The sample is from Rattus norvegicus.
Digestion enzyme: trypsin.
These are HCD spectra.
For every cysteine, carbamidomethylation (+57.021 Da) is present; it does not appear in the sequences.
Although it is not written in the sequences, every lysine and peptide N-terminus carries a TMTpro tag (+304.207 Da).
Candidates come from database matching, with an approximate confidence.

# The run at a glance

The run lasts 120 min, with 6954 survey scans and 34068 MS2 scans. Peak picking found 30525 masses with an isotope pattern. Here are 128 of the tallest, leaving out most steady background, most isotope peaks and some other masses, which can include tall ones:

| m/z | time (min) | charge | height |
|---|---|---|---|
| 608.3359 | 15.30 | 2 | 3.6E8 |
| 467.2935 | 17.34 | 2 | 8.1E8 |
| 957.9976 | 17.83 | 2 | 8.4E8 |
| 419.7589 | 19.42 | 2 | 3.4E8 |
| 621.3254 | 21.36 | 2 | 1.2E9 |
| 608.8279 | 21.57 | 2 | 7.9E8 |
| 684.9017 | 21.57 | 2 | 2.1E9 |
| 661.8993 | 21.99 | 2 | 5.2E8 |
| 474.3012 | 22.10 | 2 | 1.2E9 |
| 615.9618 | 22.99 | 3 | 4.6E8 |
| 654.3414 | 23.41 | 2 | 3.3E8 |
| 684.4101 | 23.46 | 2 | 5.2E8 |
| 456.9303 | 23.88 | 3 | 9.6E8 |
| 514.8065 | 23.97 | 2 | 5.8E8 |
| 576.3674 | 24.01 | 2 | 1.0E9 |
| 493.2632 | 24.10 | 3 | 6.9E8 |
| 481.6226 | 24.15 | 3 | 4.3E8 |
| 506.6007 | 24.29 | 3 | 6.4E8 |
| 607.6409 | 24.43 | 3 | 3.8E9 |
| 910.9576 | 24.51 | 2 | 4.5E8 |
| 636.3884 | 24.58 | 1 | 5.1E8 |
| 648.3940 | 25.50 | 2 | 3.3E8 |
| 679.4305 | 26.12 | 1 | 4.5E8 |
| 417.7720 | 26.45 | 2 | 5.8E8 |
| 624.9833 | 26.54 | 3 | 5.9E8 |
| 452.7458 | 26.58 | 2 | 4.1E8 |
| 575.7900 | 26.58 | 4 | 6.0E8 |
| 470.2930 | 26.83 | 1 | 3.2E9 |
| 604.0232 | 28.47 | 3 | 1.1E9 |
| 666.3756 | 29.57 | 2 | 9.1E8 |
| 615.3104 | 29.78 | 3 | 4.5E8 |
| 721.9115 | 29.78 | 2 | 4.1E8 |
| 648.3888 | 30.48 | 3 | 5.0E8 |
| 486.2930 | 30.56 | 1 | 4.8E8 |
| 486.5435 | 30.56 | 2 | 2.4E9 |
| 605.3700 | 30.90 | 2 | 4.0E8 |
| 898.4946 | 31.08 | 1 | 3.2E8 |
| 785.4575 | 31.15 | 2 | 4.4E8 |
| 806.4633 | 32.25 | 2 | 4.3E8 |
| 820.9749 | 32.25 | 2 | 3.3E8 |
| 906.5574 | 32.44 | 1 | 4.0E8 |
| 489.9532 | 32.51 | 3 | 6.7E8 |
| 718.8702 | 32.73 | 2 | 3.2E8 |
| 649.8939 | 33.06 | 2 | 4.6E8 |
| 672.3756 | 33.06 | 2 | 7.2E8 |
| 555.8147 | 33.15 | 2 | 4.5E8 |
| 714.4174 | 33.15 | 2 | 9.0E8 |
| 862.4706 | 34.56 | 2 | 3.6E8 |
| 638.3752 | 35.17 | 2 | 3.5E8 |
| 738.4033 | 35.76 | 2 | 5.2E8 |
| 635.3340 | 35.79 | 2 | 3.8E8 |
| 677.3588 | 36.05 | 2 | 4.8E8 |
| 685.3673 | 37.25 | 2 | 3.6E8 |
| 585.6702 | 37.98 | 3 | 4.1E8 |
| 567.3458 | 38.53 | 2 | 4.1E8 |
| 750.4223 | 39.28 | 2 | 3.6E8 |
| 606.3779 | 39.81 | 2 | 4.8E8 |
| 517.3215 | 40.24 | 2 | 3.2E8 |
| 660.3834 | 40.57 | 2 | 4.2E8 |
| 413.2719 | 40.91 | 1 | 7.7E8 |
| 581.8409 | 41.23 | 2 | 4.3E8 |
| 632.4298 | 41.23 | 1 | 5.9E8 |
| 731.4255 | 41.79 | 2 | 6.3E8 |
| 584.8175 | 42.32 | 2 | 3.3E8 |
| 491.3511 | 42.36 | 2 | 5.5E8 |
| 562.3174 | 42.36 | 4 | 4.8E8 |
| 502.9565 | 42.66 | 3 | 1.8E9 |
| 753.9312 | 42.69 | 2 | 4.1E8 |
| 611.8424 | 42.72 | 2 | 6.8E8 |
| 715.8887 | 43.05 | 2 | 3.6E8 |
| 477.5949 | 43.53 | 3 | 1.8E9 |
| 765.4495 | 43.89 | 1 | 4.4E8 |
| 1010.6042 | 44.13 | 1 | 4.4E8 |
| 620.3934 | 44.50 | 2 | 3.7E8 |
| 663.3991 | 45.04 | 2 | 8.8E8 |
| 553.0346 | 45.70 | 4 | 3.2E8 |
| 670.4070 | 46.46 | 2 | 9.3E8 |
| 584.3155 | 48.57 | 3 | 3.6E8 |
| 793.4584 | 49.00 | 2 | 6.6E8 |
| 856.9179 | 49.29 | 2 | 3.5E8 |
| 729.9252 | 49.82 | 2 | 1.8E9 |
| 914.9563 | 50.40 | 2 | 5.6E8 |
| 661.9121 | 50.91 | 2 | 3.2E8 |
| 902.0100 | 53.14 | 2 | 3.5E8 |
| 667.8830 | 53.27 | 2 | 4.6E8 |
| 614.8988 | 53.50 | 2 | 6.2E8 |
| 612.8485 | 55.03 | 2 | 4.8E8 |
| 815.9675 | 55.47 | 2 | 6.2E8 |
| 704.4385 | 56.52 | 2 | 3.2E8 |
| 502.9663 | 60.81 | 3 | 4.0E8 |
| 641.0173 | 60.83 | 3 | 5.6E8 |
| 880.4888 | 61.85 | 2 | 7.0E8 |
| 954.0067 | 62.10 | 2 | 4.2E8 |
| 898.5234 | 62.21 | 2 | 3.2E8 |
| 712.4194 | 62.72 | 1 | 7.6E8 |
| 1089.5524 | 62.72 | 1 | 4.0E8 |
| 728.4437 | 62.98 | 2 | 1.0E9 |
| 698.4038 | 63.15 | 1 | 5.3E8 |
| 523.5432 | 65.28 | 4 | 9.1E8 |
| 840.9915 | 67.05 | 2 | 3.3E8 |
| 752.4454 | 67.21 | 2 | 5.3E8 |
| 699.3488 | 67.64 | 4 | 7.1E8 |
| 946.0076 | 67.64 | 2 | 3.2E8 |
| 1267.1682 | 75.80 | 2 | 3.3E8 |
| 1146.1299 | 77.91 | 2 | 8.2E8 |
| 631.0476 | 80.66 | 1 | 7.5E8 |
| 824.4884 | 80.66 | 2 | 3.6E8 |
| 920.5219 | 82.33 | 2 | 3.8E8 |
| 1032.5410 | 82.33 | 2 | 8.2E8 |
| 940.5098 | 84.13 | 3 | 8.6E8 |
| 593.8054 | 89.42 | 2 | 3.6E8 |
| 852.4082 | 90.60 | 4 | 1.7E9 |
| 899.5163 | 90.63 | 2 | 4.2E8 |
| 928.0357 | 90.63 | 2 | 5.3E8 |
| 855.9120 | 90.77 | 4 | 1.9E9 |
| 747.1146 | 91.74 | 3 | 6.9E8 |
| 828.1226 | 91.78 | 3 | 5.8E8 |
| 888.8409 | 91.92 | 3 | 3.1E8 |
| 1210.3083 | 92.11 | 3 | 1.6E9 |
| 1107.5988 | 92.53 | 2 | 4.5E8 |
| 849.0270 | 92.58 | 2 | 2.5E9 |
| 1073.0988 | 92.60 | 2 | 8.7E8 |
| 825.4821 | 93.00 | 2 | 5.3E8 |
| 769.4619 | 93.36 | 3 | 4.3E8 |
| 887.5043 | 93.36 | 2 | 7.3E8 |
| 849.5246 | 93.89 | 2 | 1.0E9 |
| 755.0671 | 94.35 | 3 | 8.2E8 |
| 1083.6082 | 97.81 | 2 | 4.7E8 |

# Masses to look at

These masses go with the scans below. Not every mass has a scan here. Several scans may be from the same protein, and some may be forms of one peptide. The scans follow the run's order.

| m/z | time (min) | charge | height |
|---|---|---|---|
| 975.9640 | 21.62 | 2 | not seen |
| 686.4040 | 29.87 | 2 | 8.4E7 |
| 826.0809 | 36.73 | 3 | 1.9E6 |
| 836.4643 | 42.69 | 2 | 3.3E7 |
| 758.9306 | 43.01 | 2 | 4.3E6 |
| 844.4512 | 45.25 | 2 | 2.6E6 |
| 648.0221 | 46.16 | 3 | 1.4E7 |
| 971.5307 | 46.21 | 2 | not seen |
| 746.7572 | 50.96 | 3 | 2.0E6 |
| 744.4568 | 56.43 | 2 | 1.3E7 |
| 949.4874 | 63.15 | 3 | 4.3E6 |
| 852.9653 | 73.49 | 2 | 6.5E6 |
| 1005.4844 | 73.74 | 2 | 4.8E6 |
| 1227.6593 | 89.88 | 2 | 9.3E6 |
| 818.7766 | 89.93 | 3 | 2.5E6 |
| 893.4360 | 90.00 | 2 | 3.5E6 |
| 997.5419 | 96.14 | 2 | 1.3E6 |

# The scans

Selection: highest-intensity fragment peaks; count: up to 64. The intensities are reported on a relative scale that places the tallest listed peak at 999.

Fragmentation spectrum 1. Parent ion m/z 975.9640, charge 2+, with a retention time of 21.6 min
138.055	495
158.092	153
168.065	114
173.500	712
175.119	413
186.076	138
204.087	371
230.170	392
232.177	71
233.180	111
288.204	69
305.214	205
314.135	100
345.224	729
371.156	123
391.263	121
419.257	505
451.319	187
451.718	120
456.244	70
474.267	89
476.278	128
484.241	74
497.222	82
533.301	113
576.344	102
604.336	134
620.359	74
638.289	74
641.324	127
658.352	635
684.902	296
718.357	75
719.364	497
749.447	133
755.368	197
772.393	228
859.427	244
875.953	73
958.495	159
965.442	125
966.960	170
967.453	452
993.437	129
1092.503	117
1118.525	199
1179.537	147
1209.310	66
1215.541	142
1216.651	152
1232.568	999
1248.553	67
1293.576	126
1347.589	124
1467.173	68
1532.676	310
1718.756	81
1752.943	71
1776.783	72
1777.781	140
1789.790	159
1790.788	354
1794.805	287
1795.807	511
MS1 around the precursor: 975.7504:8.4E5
Ions assigned: 158.09: y(1)-NH3; 175.12: y(1); 288.20: y(2); 305.21: whole tag; 314.14: int PSE; 345.22: y(3); 371.16: int PSEG; 391.26: a(1); 419.26: b(1); 474.27: y(4); 476.28: b(2); 484.24: int PSEGI; 533.30: b(3); 576.34: a(4); 604.34: b(4); 641.32: y(6)-NH3; 658.35: y(6); 719.36: b(5); 755.37: y(7)-NH3; 772.39: y(7); 859.43: y(8); 958.50: y(9); 965.44: a(7); 966.96: precursor-H2O^2; 967.45: precursor-NH3^2; 993.44: b(7); 1092.50: b(8); 1118.53: y(10); 1179.54: b(9); 1215.54: y(11)-NH3; 1232.57: y(11); 1293.58: b(10); 1347.59: y(12); 1532.68: y(15)
ID: NGGADNCVSNPSEGIR
Assignment confidence: 99%

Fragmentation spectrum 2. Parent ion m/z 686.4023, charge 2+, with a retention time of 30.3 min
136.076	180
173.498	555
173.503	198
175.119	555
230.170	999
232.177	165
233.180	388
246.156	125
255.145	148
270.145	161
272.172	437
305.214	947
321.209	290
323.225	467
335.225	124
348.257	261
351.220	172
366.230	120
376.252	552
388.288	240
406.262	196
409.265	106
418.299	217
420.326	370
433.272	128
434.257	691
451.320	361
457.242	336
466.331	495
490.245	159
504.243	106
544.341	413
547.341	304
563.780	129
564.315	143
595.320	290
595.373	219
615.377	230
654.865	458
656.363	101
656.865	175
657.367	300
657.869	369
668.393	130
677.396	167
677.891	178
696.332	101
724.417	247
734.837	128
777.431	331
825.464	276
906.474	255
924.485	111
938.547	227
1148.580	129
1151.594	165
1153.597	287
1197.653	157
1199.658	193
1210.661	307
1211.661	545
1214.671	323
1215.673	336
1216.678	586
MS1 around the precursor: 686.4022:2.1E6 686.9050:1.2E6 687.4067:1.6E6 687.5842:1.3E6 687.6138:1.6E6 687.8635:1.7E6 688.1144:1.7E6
Ions assigned: 305.21: whole tag; 406.26: a(1); 434.26: b(1); 451.32: y(1); 547.34: b(2); 677.40: precursor-H2O^2; 677.89: precursor-NH3^2; 724.42: y(4); 825.46: y(5); 938.55: y(6)
ID: ELTDTGK
Assignment confidence: 50%

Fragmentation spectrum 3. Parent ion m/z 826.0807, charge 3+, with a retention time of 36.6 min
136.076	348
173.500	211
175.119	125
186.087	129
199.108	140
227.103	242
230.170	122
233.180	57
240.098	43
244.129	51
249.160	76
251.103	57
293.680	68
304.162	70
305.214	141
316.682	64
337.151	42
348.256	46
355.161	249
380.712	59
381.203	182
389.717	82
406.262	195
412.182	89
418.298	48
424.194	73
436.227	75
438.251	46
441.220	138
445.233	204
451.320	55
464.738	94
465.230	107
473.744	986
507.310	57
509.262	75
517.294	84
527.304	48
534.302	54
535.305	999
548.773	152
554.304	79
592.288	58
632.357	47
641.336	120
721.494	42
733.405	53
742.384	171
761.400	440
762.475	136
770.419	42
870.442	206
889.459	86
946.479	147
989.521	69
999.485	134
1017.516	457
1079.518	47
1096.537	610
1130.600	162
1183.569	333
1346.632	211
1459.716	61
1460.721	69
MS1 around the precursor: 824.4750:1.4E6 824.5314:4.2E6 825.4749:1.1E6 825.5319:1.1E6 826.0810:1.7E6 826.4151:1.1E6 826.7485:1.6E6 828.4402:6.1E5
Ions assigned: 136.08: imm Y; 175.12: y(1); 186.09: int QG; 199.11: int EP-CO; 227.10: int EP; 251.10: int YS; 304.16: y(2); 305.21: whole tag; 337.15: int PEQ-H2O; 355.16: int PEQ; 406.26: b(1); 412.18: int PEQG; 424.19: y(3)-NH3; 441.22: y(3); 507.31: a(2); 517.29: b(2)-H2O; 535.31: b(2); 548.77: y(9)^2; 554.30: y(4); 592.29: y(10)^2; 632.36: b(3); 641.34: y(5); 733.41: a(4); 742.38: y(6); 761.40: b(4); 870.44: y(7); 889.46: b(5); 946.48: b(6); 989.52: a(7); 999.49: y(8); 1017.52: b(7); 1079.52: y(9)-NH3; 1096.54: y(9); 1130.60: b(8); 1183.57: y(10); 1346.63: y(11); 1459.72: y(12); 1460.72: b(11)-NH3
ID: TEPEQGALYSPEQTSLHER
Assignment confidence: 99%

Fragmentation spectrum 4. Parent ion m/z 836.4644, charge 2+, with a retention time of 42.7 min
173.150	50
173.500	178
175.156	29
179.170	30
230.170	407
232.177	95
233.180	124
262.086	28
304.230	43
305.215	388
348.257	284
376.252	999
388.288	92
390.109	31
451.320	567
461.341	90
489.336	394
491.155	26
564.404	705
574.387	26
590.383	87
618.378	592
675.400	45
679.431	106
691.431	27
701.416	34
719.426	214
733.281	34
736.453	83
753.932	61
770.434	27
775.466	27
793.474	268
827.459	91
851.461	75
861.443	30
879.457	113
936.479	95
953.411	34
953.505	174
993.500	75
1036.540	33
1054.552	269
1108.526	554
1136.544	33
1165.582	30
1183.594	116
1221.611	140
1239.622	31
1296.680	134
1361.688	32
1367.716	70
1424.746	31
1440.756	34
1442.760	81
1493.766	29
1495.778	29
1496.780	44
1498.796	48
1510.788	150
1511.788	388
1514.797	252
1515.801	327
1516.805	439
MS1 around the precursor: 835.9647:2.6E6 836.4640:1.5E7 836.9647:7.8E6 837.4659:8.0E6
Ions assigned: 262.09: int TC; 305.22: whole tag; 348.26: a(1); 376.25: b(1); 390.11: int CGGD; 451.32: y(1); 461.34: a(2); 489.34: b(2); 564.40: y(2); 590.38: a(3); 618.38: b(3); 679.43: y(3); 691.43: a(4); 701.42: b(4)-H2O; 719.43: b(4); 736.45: y(4); 775.47: y(5)-H2O; 793.47: y(5); 827.46: precursor-H2O^2; 851.46: a(5); 861.44: b(5)-H2O; 879.46: b(5); 936.48: b(6); 953.51: y(6); 993.50: b(7); 1036.54: y(7)-H2O; 1054.55: y(7); 1108.53: b(8); 1165.58: y(8)-H2O; 1183.59: y(8); 1221.61: b(9); 1296.68: y(9)
ID: ALETCGGDLK
Assignment confidence: 99%

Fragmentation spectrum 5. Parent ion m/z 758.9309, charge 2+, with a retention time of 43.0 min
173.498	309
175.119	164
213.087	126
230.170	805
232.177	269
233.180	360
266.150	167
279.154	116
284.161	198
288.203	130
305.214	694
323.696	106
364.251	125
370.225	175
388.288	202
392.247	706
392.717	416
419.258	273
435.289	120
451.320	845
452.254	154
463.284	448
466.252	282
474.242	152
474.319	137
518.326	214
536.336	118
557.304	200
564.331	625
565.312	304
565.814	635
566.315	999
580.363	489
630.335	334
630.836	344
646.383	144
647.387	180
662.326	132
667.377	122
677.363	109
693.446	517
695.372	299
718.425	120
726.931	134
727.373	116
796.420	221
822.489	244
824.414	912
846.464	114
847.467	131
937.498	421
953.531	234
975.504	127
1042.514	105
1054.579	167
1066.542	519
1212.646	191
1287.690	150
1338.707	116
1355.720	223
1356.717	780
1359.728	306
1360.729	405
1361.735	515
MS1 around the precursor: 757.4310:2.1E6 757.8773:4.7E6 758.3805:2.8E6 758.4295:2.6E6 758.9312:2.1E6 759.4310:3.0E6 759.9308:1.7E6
Ions assigned: 305.21: whole tag; 364.25: a(1); 392.25: b(1); 435.29: a(2); 451.32: y(1); 463.28: b(2); 536.34: a(3); 564.33: b(3); 580.36: y(2); 667.38: a(4); 677.36: b(4)-H2O; 693.45: y(3); 695.37: b(4); 796.42: a(5); 822.49: y(4); 824.41: b(5); 937.50: b(6); 953.53: y(5); 1054.58: y(6); 1066.54: b(7)
ID: SATMELEK
Assignment confidence: 99%

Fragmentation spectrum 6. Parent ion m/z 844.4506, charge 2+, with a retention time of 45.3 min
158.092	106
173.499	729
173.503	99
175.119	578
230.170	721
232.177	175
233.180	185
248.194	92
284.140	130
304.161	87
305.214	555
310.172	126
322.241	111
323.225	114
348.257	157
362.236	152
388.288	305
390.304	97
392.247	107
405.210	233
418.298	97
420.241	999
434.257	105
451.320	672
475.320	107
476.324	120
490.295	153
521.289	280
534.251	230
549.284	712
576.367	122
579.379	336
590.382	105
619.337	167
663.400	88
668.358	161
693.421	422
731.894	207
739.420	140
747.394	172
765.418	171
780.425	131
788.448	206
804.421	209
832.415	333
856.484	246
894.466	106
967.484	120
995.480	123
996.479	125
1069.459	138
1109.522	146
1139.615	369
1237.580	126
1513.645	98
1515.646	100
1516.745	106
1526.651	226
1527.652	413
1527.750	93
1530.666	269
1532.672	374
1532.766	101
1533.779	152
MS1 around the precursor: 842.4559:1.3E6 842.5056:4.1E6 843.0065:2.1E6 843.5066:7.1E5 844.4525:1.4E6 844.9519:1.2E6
Ions assigned: 305.21: whole tag; 392.25: a(1); 420.24: b(1); 451.32: y(1); 521.29: a(2); 549.28: b(2); 579.38: y(2); 693.42: y(3); 804.42: a(4); 832.42: b(4); 856.48: y(4); 967.48: a(5); 995.48: b(5); 996.48: b(5)+i; 1109.52: b(6); 1139.62: y(6); 1237.58: b(7)
ID: DEPWYNQK
Assignment confidence: 99%
Apparently also in the isolation window: GGAEQFMEETER, 2+, precursor 844.40. Ions: 175.12: y(1); 304.16: y(2); 405.21: y(3); 490.30: b(3); 534.25: y(4); 619.34: b(4); 747.39: b(5); 894.47: b(6); 1069.46: y(8)

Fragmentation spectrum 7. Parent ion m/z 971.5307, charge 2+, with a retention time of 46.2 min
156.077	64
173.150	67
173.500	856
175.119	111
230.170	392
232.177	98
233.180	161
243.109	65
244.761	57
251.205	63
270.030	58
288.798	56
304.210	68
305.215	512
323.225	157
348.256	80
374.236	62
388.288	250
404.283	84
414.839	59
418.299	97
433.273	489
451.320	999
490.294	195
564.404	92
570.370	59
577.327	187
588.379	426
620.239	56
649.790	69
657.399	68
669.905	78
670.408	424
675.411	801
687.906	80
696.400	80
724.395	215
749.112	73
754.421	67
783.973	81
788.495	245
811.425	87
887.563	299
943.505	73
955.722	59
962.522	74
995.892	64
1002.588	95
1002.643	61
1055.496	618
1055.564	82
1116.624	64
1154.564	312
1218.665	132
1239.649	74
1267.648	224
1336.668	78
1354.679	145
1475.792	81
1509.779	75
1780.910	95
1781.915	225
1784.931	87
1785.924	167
Ions assigned: 305.22: whole tag; 433.27: b(1); 451.32: y(1); 490.29: b(2); 570.37: y(2)-H2O; 577.33: b(3); 588.38: y(2); 657.40: y(3)-H2O; 675.41: y(3); 696.40: a(4); 724.40: b(4); 788.50: y(4); 811.43: b(5); 887.56: y(5); 962.52: precursor-H2O^2; 1002.59: y(6); 1055.50: b(7); 1154.56: b(8); 1218.67: y(8); 1239.65: a(9); 1267.65: b(9); 1336.67: b(10)-H2O; 1354.68: b(10); 1509.78: y(11)
ID: QGSFSEDVISHK
Assignment confidence: 99%

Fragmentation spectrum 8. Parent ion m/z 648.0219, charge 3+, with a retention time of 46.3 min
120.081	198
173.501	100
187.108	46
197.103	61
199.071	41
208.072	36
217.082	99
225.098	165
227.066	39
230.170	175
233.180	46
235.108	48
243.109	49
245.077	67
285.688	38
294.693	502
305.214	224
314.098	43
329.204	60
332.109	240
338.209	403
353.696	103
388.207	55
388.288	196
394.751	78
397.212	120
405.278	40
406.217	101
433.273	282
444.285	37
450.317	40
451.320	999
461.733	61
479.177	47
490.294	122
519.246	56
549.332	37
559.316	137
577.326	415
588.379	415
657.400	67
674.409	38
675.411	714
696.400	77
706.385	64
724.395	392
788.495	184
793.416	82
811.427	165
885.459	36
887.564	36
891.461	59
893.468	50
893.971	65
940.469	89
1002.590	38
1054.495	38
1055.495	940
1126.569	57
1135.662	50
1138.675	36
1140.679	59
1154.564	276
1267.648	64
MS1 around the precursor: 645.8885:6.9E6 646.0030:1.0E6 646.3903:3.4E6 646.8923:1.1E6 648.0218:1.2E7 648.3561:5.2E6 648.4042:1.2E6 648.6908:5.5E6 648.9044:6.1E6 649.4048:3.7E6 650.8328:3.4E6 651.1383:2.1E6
Same neutral mass as scan 7, at another charge and at about the same time. Recurring here: scan 7's b(8), b(9), y(1), y(2), y(3), y(4), y(5) and y(6).
Ions assigned: 120.08: imm F; 197.10: int SH-CO; 199.07: int SE-H2O; 217.08: int SE; 225.10: int SH; 227.07: int ED-H2O; 235.11: int SF; 245.08: int ED; 294.69: y(2)^2; 305.21: whole tag; 314.10: int SED-H2O; 329.20: y(3)-H2O^2; 332.11: int SED; 338.21: y(3)^2; 394.75: y(4)^2; 405.28: a(1); 433.27: b(1); 444.29: y(5)^2; 451.32: y(1); 479.18: int FSED; 490.29: b(2); 549.33: a(3); 559.32: b(3)-H2O; 577.33: b(3); 588.38: y(2); 657.40: y(3)-H2O; 675.41: y(3); 696.40: a(4); 706.39: b(4)-H2O; 724.40: b(4); 788.50: y(4); 793.42: b(5)-H2O; 811.43: b(5); 887.56: y(5); 940.47: b(6); 1002.59: y(6); 1055.50: b(7); 1126.57: a(8); 1154.56: b(8); 1267.65: b(9)
ID: QGSFSEDVISHK
Assignment confidence: 99%

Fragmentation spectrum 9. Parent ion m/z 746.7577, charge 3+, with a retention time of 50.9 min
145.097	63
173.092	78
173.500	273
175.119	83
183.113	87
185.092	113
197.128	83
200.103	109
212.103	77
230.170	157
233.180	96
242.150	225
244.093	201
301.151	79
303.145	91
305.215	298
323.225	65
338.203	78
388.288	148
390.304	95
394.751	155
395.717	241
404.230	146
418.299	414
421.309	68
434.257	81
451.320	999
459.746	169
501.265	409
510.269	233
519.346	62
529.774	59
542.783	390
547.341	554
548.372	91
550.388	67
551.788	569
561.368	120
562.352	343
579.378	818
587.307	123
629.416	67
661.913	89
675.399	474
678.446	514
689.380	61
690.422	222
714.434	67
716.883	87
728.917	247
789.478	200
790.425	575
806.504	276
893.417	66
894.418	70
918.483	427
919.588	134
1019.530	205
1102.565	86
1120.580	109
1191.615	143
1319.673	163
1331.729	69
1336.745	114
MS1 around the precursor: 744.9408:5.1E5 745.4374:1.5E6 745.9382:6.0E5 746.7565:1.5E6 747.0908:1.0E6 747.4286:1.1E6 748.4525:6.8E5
Ions assigned: 145.10: int TA-CO; 173.09: int TA; 200.10: int AQ; 242.15: int QL; 244.09: int QD; 301.15: int TAQ; 305.22: whole tag; 390.30: a(1); 418.30: b(1); 451.32: y(1); 519.35: a(2); 547.34: b(2); 561.37: y(2)-H2O; 562.35: y(2)-NH3; 579.38: y(2); 675.40: b(3); 678.45: y(3); 789.48: y(4)-NH3; 790.43: b(4); 806.50: y(4); 918.48: b(5); 919.59: y(5); 1019.53: b(6); 1102.57: b(7)-H2O; 1120.58: b(7); 1191.62: b(8); 1319.67: b(9)
ID: LEQDQTTAQLQVQK
Assignment confidence: 99%

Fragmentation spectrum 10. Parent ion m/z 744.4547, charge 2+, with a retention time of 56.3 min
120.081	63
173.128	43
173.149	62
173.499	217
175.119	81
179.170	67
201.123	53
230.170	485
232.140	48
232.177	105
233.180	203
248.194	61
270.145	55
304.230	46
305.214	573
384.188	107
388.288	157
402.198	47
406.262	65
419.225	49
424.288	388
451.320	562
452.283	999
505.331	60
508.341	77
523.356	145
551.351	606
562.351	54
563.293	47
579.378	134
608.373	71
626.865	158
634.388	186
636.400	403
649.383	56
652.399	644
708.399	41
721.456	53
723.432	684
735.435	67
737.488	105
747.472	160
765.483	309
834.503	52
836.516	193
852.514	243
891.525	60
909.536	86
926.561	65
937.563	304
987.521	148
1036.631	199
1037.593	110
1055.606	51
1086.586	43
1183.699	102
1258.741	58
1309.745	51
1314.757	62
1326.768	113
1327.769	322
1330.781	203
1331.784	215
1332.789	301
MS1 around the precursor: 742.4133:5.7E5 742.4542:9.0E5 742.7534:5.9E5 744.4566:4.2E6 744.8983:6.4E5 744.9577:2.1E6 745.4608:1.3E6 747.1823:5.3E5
Ions assigned: 120.08: imm F; 173.13: int VT-CO; 201.12: int VT; 305.21: whole tag; 424.29: a(1); 451.32: y(1); 452.28: b(1); 523.36: a(2); 551.35: b(2); 562.35: y(2)-NH3; 579.38: y(2); 634.39: b(3)-H2O; 636.40: y(3); 652.40: b(3); 723.43: y(4); 737.49: a(4); 747.47: b(4)-H2O; 765.48: b(4); 834.50: b(5)-H2O; 836.52: y(5); 852.51: b(5); 891.53: b(6)-H2O; 909.54: b(6); 937.56: y(6); 1036.63: y(7); 1037.59: b(7)
ID: FVTISGQK
Assignment confidence: 99%

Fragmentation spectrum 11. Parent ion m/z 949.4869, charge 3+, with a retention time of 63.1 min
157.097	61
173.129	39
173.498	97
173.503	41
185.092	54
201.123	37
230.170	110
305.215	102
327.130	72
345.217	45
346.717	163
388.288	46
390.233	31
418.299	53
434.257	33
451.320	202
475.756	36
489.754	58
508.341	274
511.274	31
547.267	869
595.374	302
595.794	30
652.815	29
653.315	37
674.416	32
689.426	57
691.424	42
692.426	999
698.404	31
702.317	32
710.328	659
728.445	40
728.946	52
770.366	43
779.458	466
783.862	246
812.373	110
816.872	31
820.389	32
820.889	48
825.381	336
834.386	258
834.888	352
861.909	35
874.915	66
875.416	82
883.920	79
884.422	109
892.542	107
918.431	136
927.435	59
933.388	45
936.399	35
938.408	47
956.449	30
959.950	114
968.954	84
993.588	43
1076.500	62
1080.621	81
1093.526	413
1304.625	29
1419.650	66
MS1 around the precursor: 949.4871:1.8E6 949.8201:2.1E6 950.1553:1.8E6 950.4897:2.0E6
Ions assigned: 157.10: int SP-CO; 173.13: int TV-CO; 185.09: int SP; 201.12: int TV; 305.22: whole tag; 327.13: int DPN; 345.22: b(3)^2; 346.72: y(4)^2; 390.23: y(5)^2; 418.30: b(1); 451.32: y(1); 489.75: b(5)^2; 508.34: y(2); 547.27: b(6)^2; 595.37: y(3); 595.79: b(7)^2; 652.82: b(8)^2; 653.32: b(8)^2+i; 674.42: y(4)-H2O; 689.43: b(3); 692.43: y(4); 710.33: b(9)^2; 779.46: y(5); 783.86: b(10)^2; 825.38: b(11)-H2O^2; 834.39: b(11)^2; 834.89: b(11)^2+i; 874.92: b(12)-H2O^2; 875.42: b(12)-H2O^2+i; 883.92: b(12)^2; 884.42: b(12)^2+i; 892.54: y(6); 918.43: b(13)-H2O^2; 927.44: b(13)^2; 968.95: b(14)-H2O^2; 993.59: y(7); 1076.50: b(6)-NH3; 1080.62: y(8); 1093.53: b(6); 1304.63: b(8); 1419.65: b(9)
ID: IRDCEDPNDFTVSTLSPSGK
Assignment confidence: 99%

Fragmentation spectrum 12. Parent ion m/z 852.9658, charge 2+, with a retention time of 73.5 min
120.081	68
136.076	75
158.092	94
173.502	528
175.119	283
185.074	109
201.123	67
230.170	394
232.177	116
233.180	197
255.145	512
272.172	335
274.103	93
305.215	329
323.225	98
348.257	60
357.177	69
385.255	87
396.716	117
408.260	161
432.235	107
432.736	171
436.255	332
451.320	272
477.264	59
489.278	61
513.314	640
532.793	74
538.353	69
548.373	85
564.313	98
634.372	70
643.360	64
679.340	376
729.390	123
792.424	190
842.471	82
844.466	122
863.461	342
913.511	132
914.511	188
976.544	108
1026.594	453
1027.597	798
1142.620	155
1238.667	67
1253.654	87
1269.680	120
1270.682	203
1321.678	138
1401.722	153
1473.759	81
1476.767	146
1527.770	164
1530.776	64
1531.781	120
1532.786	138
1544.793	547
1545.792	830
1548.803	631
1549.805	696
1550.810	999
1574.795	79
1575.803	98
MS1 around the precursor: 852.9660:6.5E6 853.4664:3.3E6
Ions assigned: 158.09: y(1)-NH3; 175.12: y(1); 255.15: y(2)-NH3; 272.17: y(2); 274.10: int SEG; 305.22: whole tag; 357.18: int QDL; 385.26: y(3); 408.26: a(1); 436.26: b(1); 513.31: y(5); 564.31: b(2); 679.34: b(3); 729.39: y(7); 792.42: b(4); 842.47: y(8); 863.46: b(5); 913.51: y(9); 976.54: b(6); 1026.59: y(10); 1269.68: y(12)
ID: MQDLALSEGALPR
Assignment confidence: 99%

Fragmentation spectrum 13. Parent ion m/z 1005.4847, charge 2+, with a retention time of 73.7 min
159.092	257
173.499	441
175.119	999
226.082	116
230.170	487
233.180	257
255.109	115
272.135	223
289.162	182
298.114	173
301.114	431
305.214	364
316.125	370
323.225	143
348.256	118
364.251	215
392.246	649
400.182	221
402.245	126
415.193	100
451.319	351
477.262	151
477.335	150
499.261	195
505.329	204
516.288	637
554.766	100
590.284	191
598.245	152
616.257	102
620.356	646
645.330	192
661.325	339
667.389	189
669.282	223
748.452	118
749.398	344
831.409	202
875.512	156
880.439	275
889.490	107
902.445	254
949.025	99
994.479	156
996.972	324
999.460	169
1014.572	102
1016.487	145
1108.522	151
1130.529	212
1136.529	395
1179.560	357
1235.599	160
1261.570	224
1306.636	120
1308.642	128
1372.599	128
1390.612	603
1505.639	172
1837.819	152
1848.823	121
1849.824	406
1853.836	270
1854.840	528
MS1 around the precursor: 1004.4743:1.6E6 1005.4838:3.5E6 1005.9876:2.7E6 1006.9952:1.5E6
Ions assigned: 159.09: imm W; 175.12: y(1); 272.14: y(2)-NH3; 289.16: y(2); 305.21: whole tag; 364.25: a(1); 392.25: b(1); 402.25: y(3); 477.34: a(2); 499.26: y(4)-NH3; 505.33: b(2); 516.29: y(4); 620.36: b(3); 645.33: y(5); 749.40: b(4); 831.41: y(6); 880.44: b(5); 902.45: y(7); 994.48: b(6); 996.97: precursor-NH3^2; 999.46: y(8)-NH3; 1016.49: y(8); 1108.52: b(7); 1130.53: y(9); 1179.56: b(8); 1261.57: y(10); 1372.60: y(11)-H2O; 1390.61: y(11); 1505.64: y(12)
ID: SIDEMNNAWENLNR
Assignment confidence: 99%

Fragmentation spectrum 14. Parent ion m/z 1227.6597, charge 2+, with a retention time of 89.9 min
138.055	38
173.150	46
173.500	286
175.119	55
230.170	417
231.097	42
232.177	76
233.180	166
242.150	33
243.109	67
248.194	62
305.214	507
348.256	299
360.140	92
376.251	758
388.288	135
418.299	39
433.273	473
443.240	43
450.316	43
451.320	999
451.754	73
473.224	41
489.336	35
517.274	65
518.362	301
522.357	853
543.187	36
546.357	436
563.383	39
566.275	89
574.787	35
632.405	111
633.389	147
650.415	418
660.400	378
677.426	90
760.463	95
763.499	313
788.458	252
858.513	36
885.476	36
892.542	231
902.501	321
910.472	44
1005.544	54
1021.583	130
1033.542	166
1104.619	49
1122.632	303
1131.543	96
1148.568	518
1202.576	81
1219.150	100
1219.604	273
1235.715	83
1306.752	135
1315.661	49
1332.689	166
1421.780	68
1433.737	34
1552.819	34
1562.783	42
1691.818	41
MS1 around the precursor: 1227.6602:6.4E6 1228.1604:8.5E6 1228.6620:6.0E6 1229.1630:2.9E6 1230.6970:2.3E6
Ions assigned: 231.10: int TE; 242.15: int LQ; 243.11: int NQ; 305.21: whole tag; 348.26: a(1); 360.14: int TEE; 376.25: b(1); 433.27: b(2); 451.32: y(1); 473.22: int ITEE; 518.36: a(3); 522.36: y(2); 546.36: b(3); 632.41: y(3)-H2O; 633.39: y(3)-NH3; 650.42: y(3); 660.40: b(4); 760.46: a(5); 763.50: y(4); 788.46: b(5); 885.48: b(6)-NH3; 892.54: y(5); 902.50: b(6); 1005.54: a(7); 1021.58: y(6); 1033.54: b(7); 1104.62: y(7)-H2O; 1122.63: y(7); 1131.54: b(8)-NH3; 1148.57: b(8); 1202.58: b(9)-NH3; 1219.15: precursor-NH3^2; 1219.60: b(9); 1235.72: y(8); 1306.75: y(9); 1315.66: b(10)-NH3; 1332.69: b(10); 1421.78: y(10); 1433.74: b(11); 1552.82: y(11); 1562.78: b(12); 1691.82: b(13)
ID: AGLNQNMDAITEELQAK
Assignment confidence: 99%

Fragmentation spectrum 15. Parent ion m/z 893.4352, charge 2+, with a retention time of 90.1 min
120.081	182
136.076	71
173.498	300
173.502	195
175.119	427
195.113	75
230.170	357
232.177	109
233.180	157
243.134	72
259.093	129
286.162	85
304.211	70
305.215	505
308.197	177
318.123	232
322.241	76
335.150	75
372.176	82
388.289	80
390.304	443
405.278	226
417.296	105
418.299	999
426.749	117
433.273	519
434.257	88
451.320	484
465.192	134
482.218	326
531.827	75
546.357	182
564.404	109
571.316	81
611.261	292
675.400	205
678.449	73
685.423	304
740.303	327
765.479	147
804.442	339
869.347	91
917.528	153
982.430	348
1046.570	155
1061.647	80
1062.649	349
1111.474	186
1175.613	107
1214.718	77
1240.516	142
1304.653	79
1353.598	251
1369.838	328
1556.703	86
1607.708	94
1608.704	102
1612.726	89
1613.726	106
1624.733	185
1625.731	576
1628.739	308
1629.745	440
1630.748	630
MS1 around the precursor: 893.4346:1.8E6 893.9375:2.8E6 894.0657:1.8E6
Ions assigned: 120.08: imm F; 175.12: y(1); 305.22: whole tag; 318.12: y(2)-NH3; 335.15: y(2); 372.18: int LEE; 405.28: a(1); 433.27: b(1); 465.19: y(3)-NH3; 482.22: y(3); 546.36: b(2); 611.26: y(4); 675.40: b(3); 740.30: y(5); 804.44: b(4); 869.35: y(6); 917.53: b(5); 982.43: y(7); 1046.57: b(6); 1111.47: y(8); 1175.61: b(7); 1240.52: y(9); 1304.65: b(8); 1353.60: y(10)
ID: QLEELEEEFCR
Assignment confidence: 99%

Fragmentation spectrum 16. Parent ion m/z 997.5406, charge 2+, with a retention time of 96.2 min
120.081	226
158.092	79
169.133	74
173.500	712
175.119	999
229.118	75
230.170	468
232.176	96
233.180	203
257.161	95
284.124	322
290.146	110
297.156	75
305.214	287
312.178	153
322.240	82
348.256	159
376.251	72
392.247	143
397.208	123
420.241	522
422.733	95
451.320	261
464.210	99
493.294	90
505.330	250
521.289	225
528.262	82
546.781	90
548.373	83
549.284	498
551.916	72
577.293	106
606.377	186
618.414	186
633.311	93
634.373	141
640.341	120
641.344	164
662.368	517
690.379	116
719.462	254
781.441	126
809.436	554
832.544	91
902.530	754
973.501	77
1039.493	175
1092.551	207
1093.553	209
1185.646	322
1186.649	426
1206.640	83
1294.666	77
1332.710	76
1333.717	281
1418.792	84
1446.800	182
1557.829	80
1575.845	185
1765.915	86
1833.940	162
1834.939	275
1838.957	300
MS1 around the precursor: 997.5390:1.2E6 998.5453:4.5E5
Ions assigned: 120.08: imm F; 158.09: y(1)-NH3; 175.12: y(1); 229.12: int DL; 284.12: int PAD; 290.15: y(2); 305.21: whole tag; 392.25: a(1); 397.21: int PADL; 420.24: b(1); 464.21: y(4); 521.29: a(2); 549.28: b(2); 577.29: y(5); 634.37: a(3); 662.37: b(3); 690.38: y(6); 781.44: a(4); 809.44: b(4); 902.53: y(8); 1092.55: b(7); 1093.55: b(7)+i; 1185.65: y(11); 1186.65: y(11)+i; 1332.71: y(12)
ID: DEIFPADLVLLSSDR
Assignment confidence: 99%

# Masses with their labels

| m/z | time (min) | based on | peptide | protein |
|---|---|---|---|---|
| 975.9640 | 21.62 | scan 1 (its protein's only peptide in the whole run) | NGGADNCVSNPSEGIR | Grid1 (rests on one peptide) |
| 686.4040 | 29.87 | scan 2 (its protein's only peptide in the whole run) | ELTDTGK (only a guess) | Itgb3, if the peptide is right (rests on one peptide) |
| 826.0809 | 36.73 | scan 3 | TEPEQGALYSPEQTSLHER | Pkp4 |
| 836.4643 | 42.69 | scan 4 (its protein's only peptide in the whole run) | ALETCGGDLK | Tsfm (rests on one peptide) |
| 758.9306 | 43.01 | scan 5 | SATMELEK | Macf1 |
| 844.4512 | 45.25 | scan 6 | DEPWYNQK | Atp11b |
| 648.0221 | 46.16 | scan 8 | QGSFSEDVISHK | Macf1 |
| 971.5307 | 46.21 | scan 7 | QGSFSEDVISHK | Macf1 |
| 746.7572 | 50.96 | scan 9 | LEQDQTTAQLQVQK | Macf1 |
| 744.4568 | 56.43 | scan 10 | FVTISGQK | Macf1 |
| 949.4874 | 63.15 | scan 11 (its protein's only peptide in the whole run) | IRDCEDPNDFTVSTLSPSGK | Plch2 (rests on one peptide) |
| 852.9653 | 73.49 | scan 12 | MQDLALSEGALPR | Dnajc13 |
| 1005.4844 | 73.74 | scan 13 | SIDEMNNAWENLNR | Macf1 |
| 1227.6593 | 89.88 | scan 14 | AGLNQNMDAITEELQAK | Macf1 |
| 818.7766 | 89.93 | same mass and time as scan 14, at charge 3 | AGLNQNMDAITEELQAK | Macf1 |
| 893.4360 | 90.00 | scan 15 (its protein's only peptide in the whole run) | QLEELEEEFCR | Arhgef1 (rests on one peptide) |
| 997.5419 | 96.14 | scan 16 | DEIFPADLVLLSSDR | Atp11b |

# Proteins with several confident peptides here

- Scans 5, 7, 8, 9, 10, 13 and 14: 6 peptides of Microtubule-actin cross-linking factor 1 (Macf1, D3ZHV2). These scans cover residues 1858-1869, 1874-1881, 2923-2939, 3744-3757, 3978-3985 and 4128-4141 of its 5430 residues.
- Scans 6 and 16: 2 peptides of Phospholipid-transporting ATPase (Atp11b, A0A8I6ATU1). These scans cover residues 167-181 and 334-341 of its 1191 residues.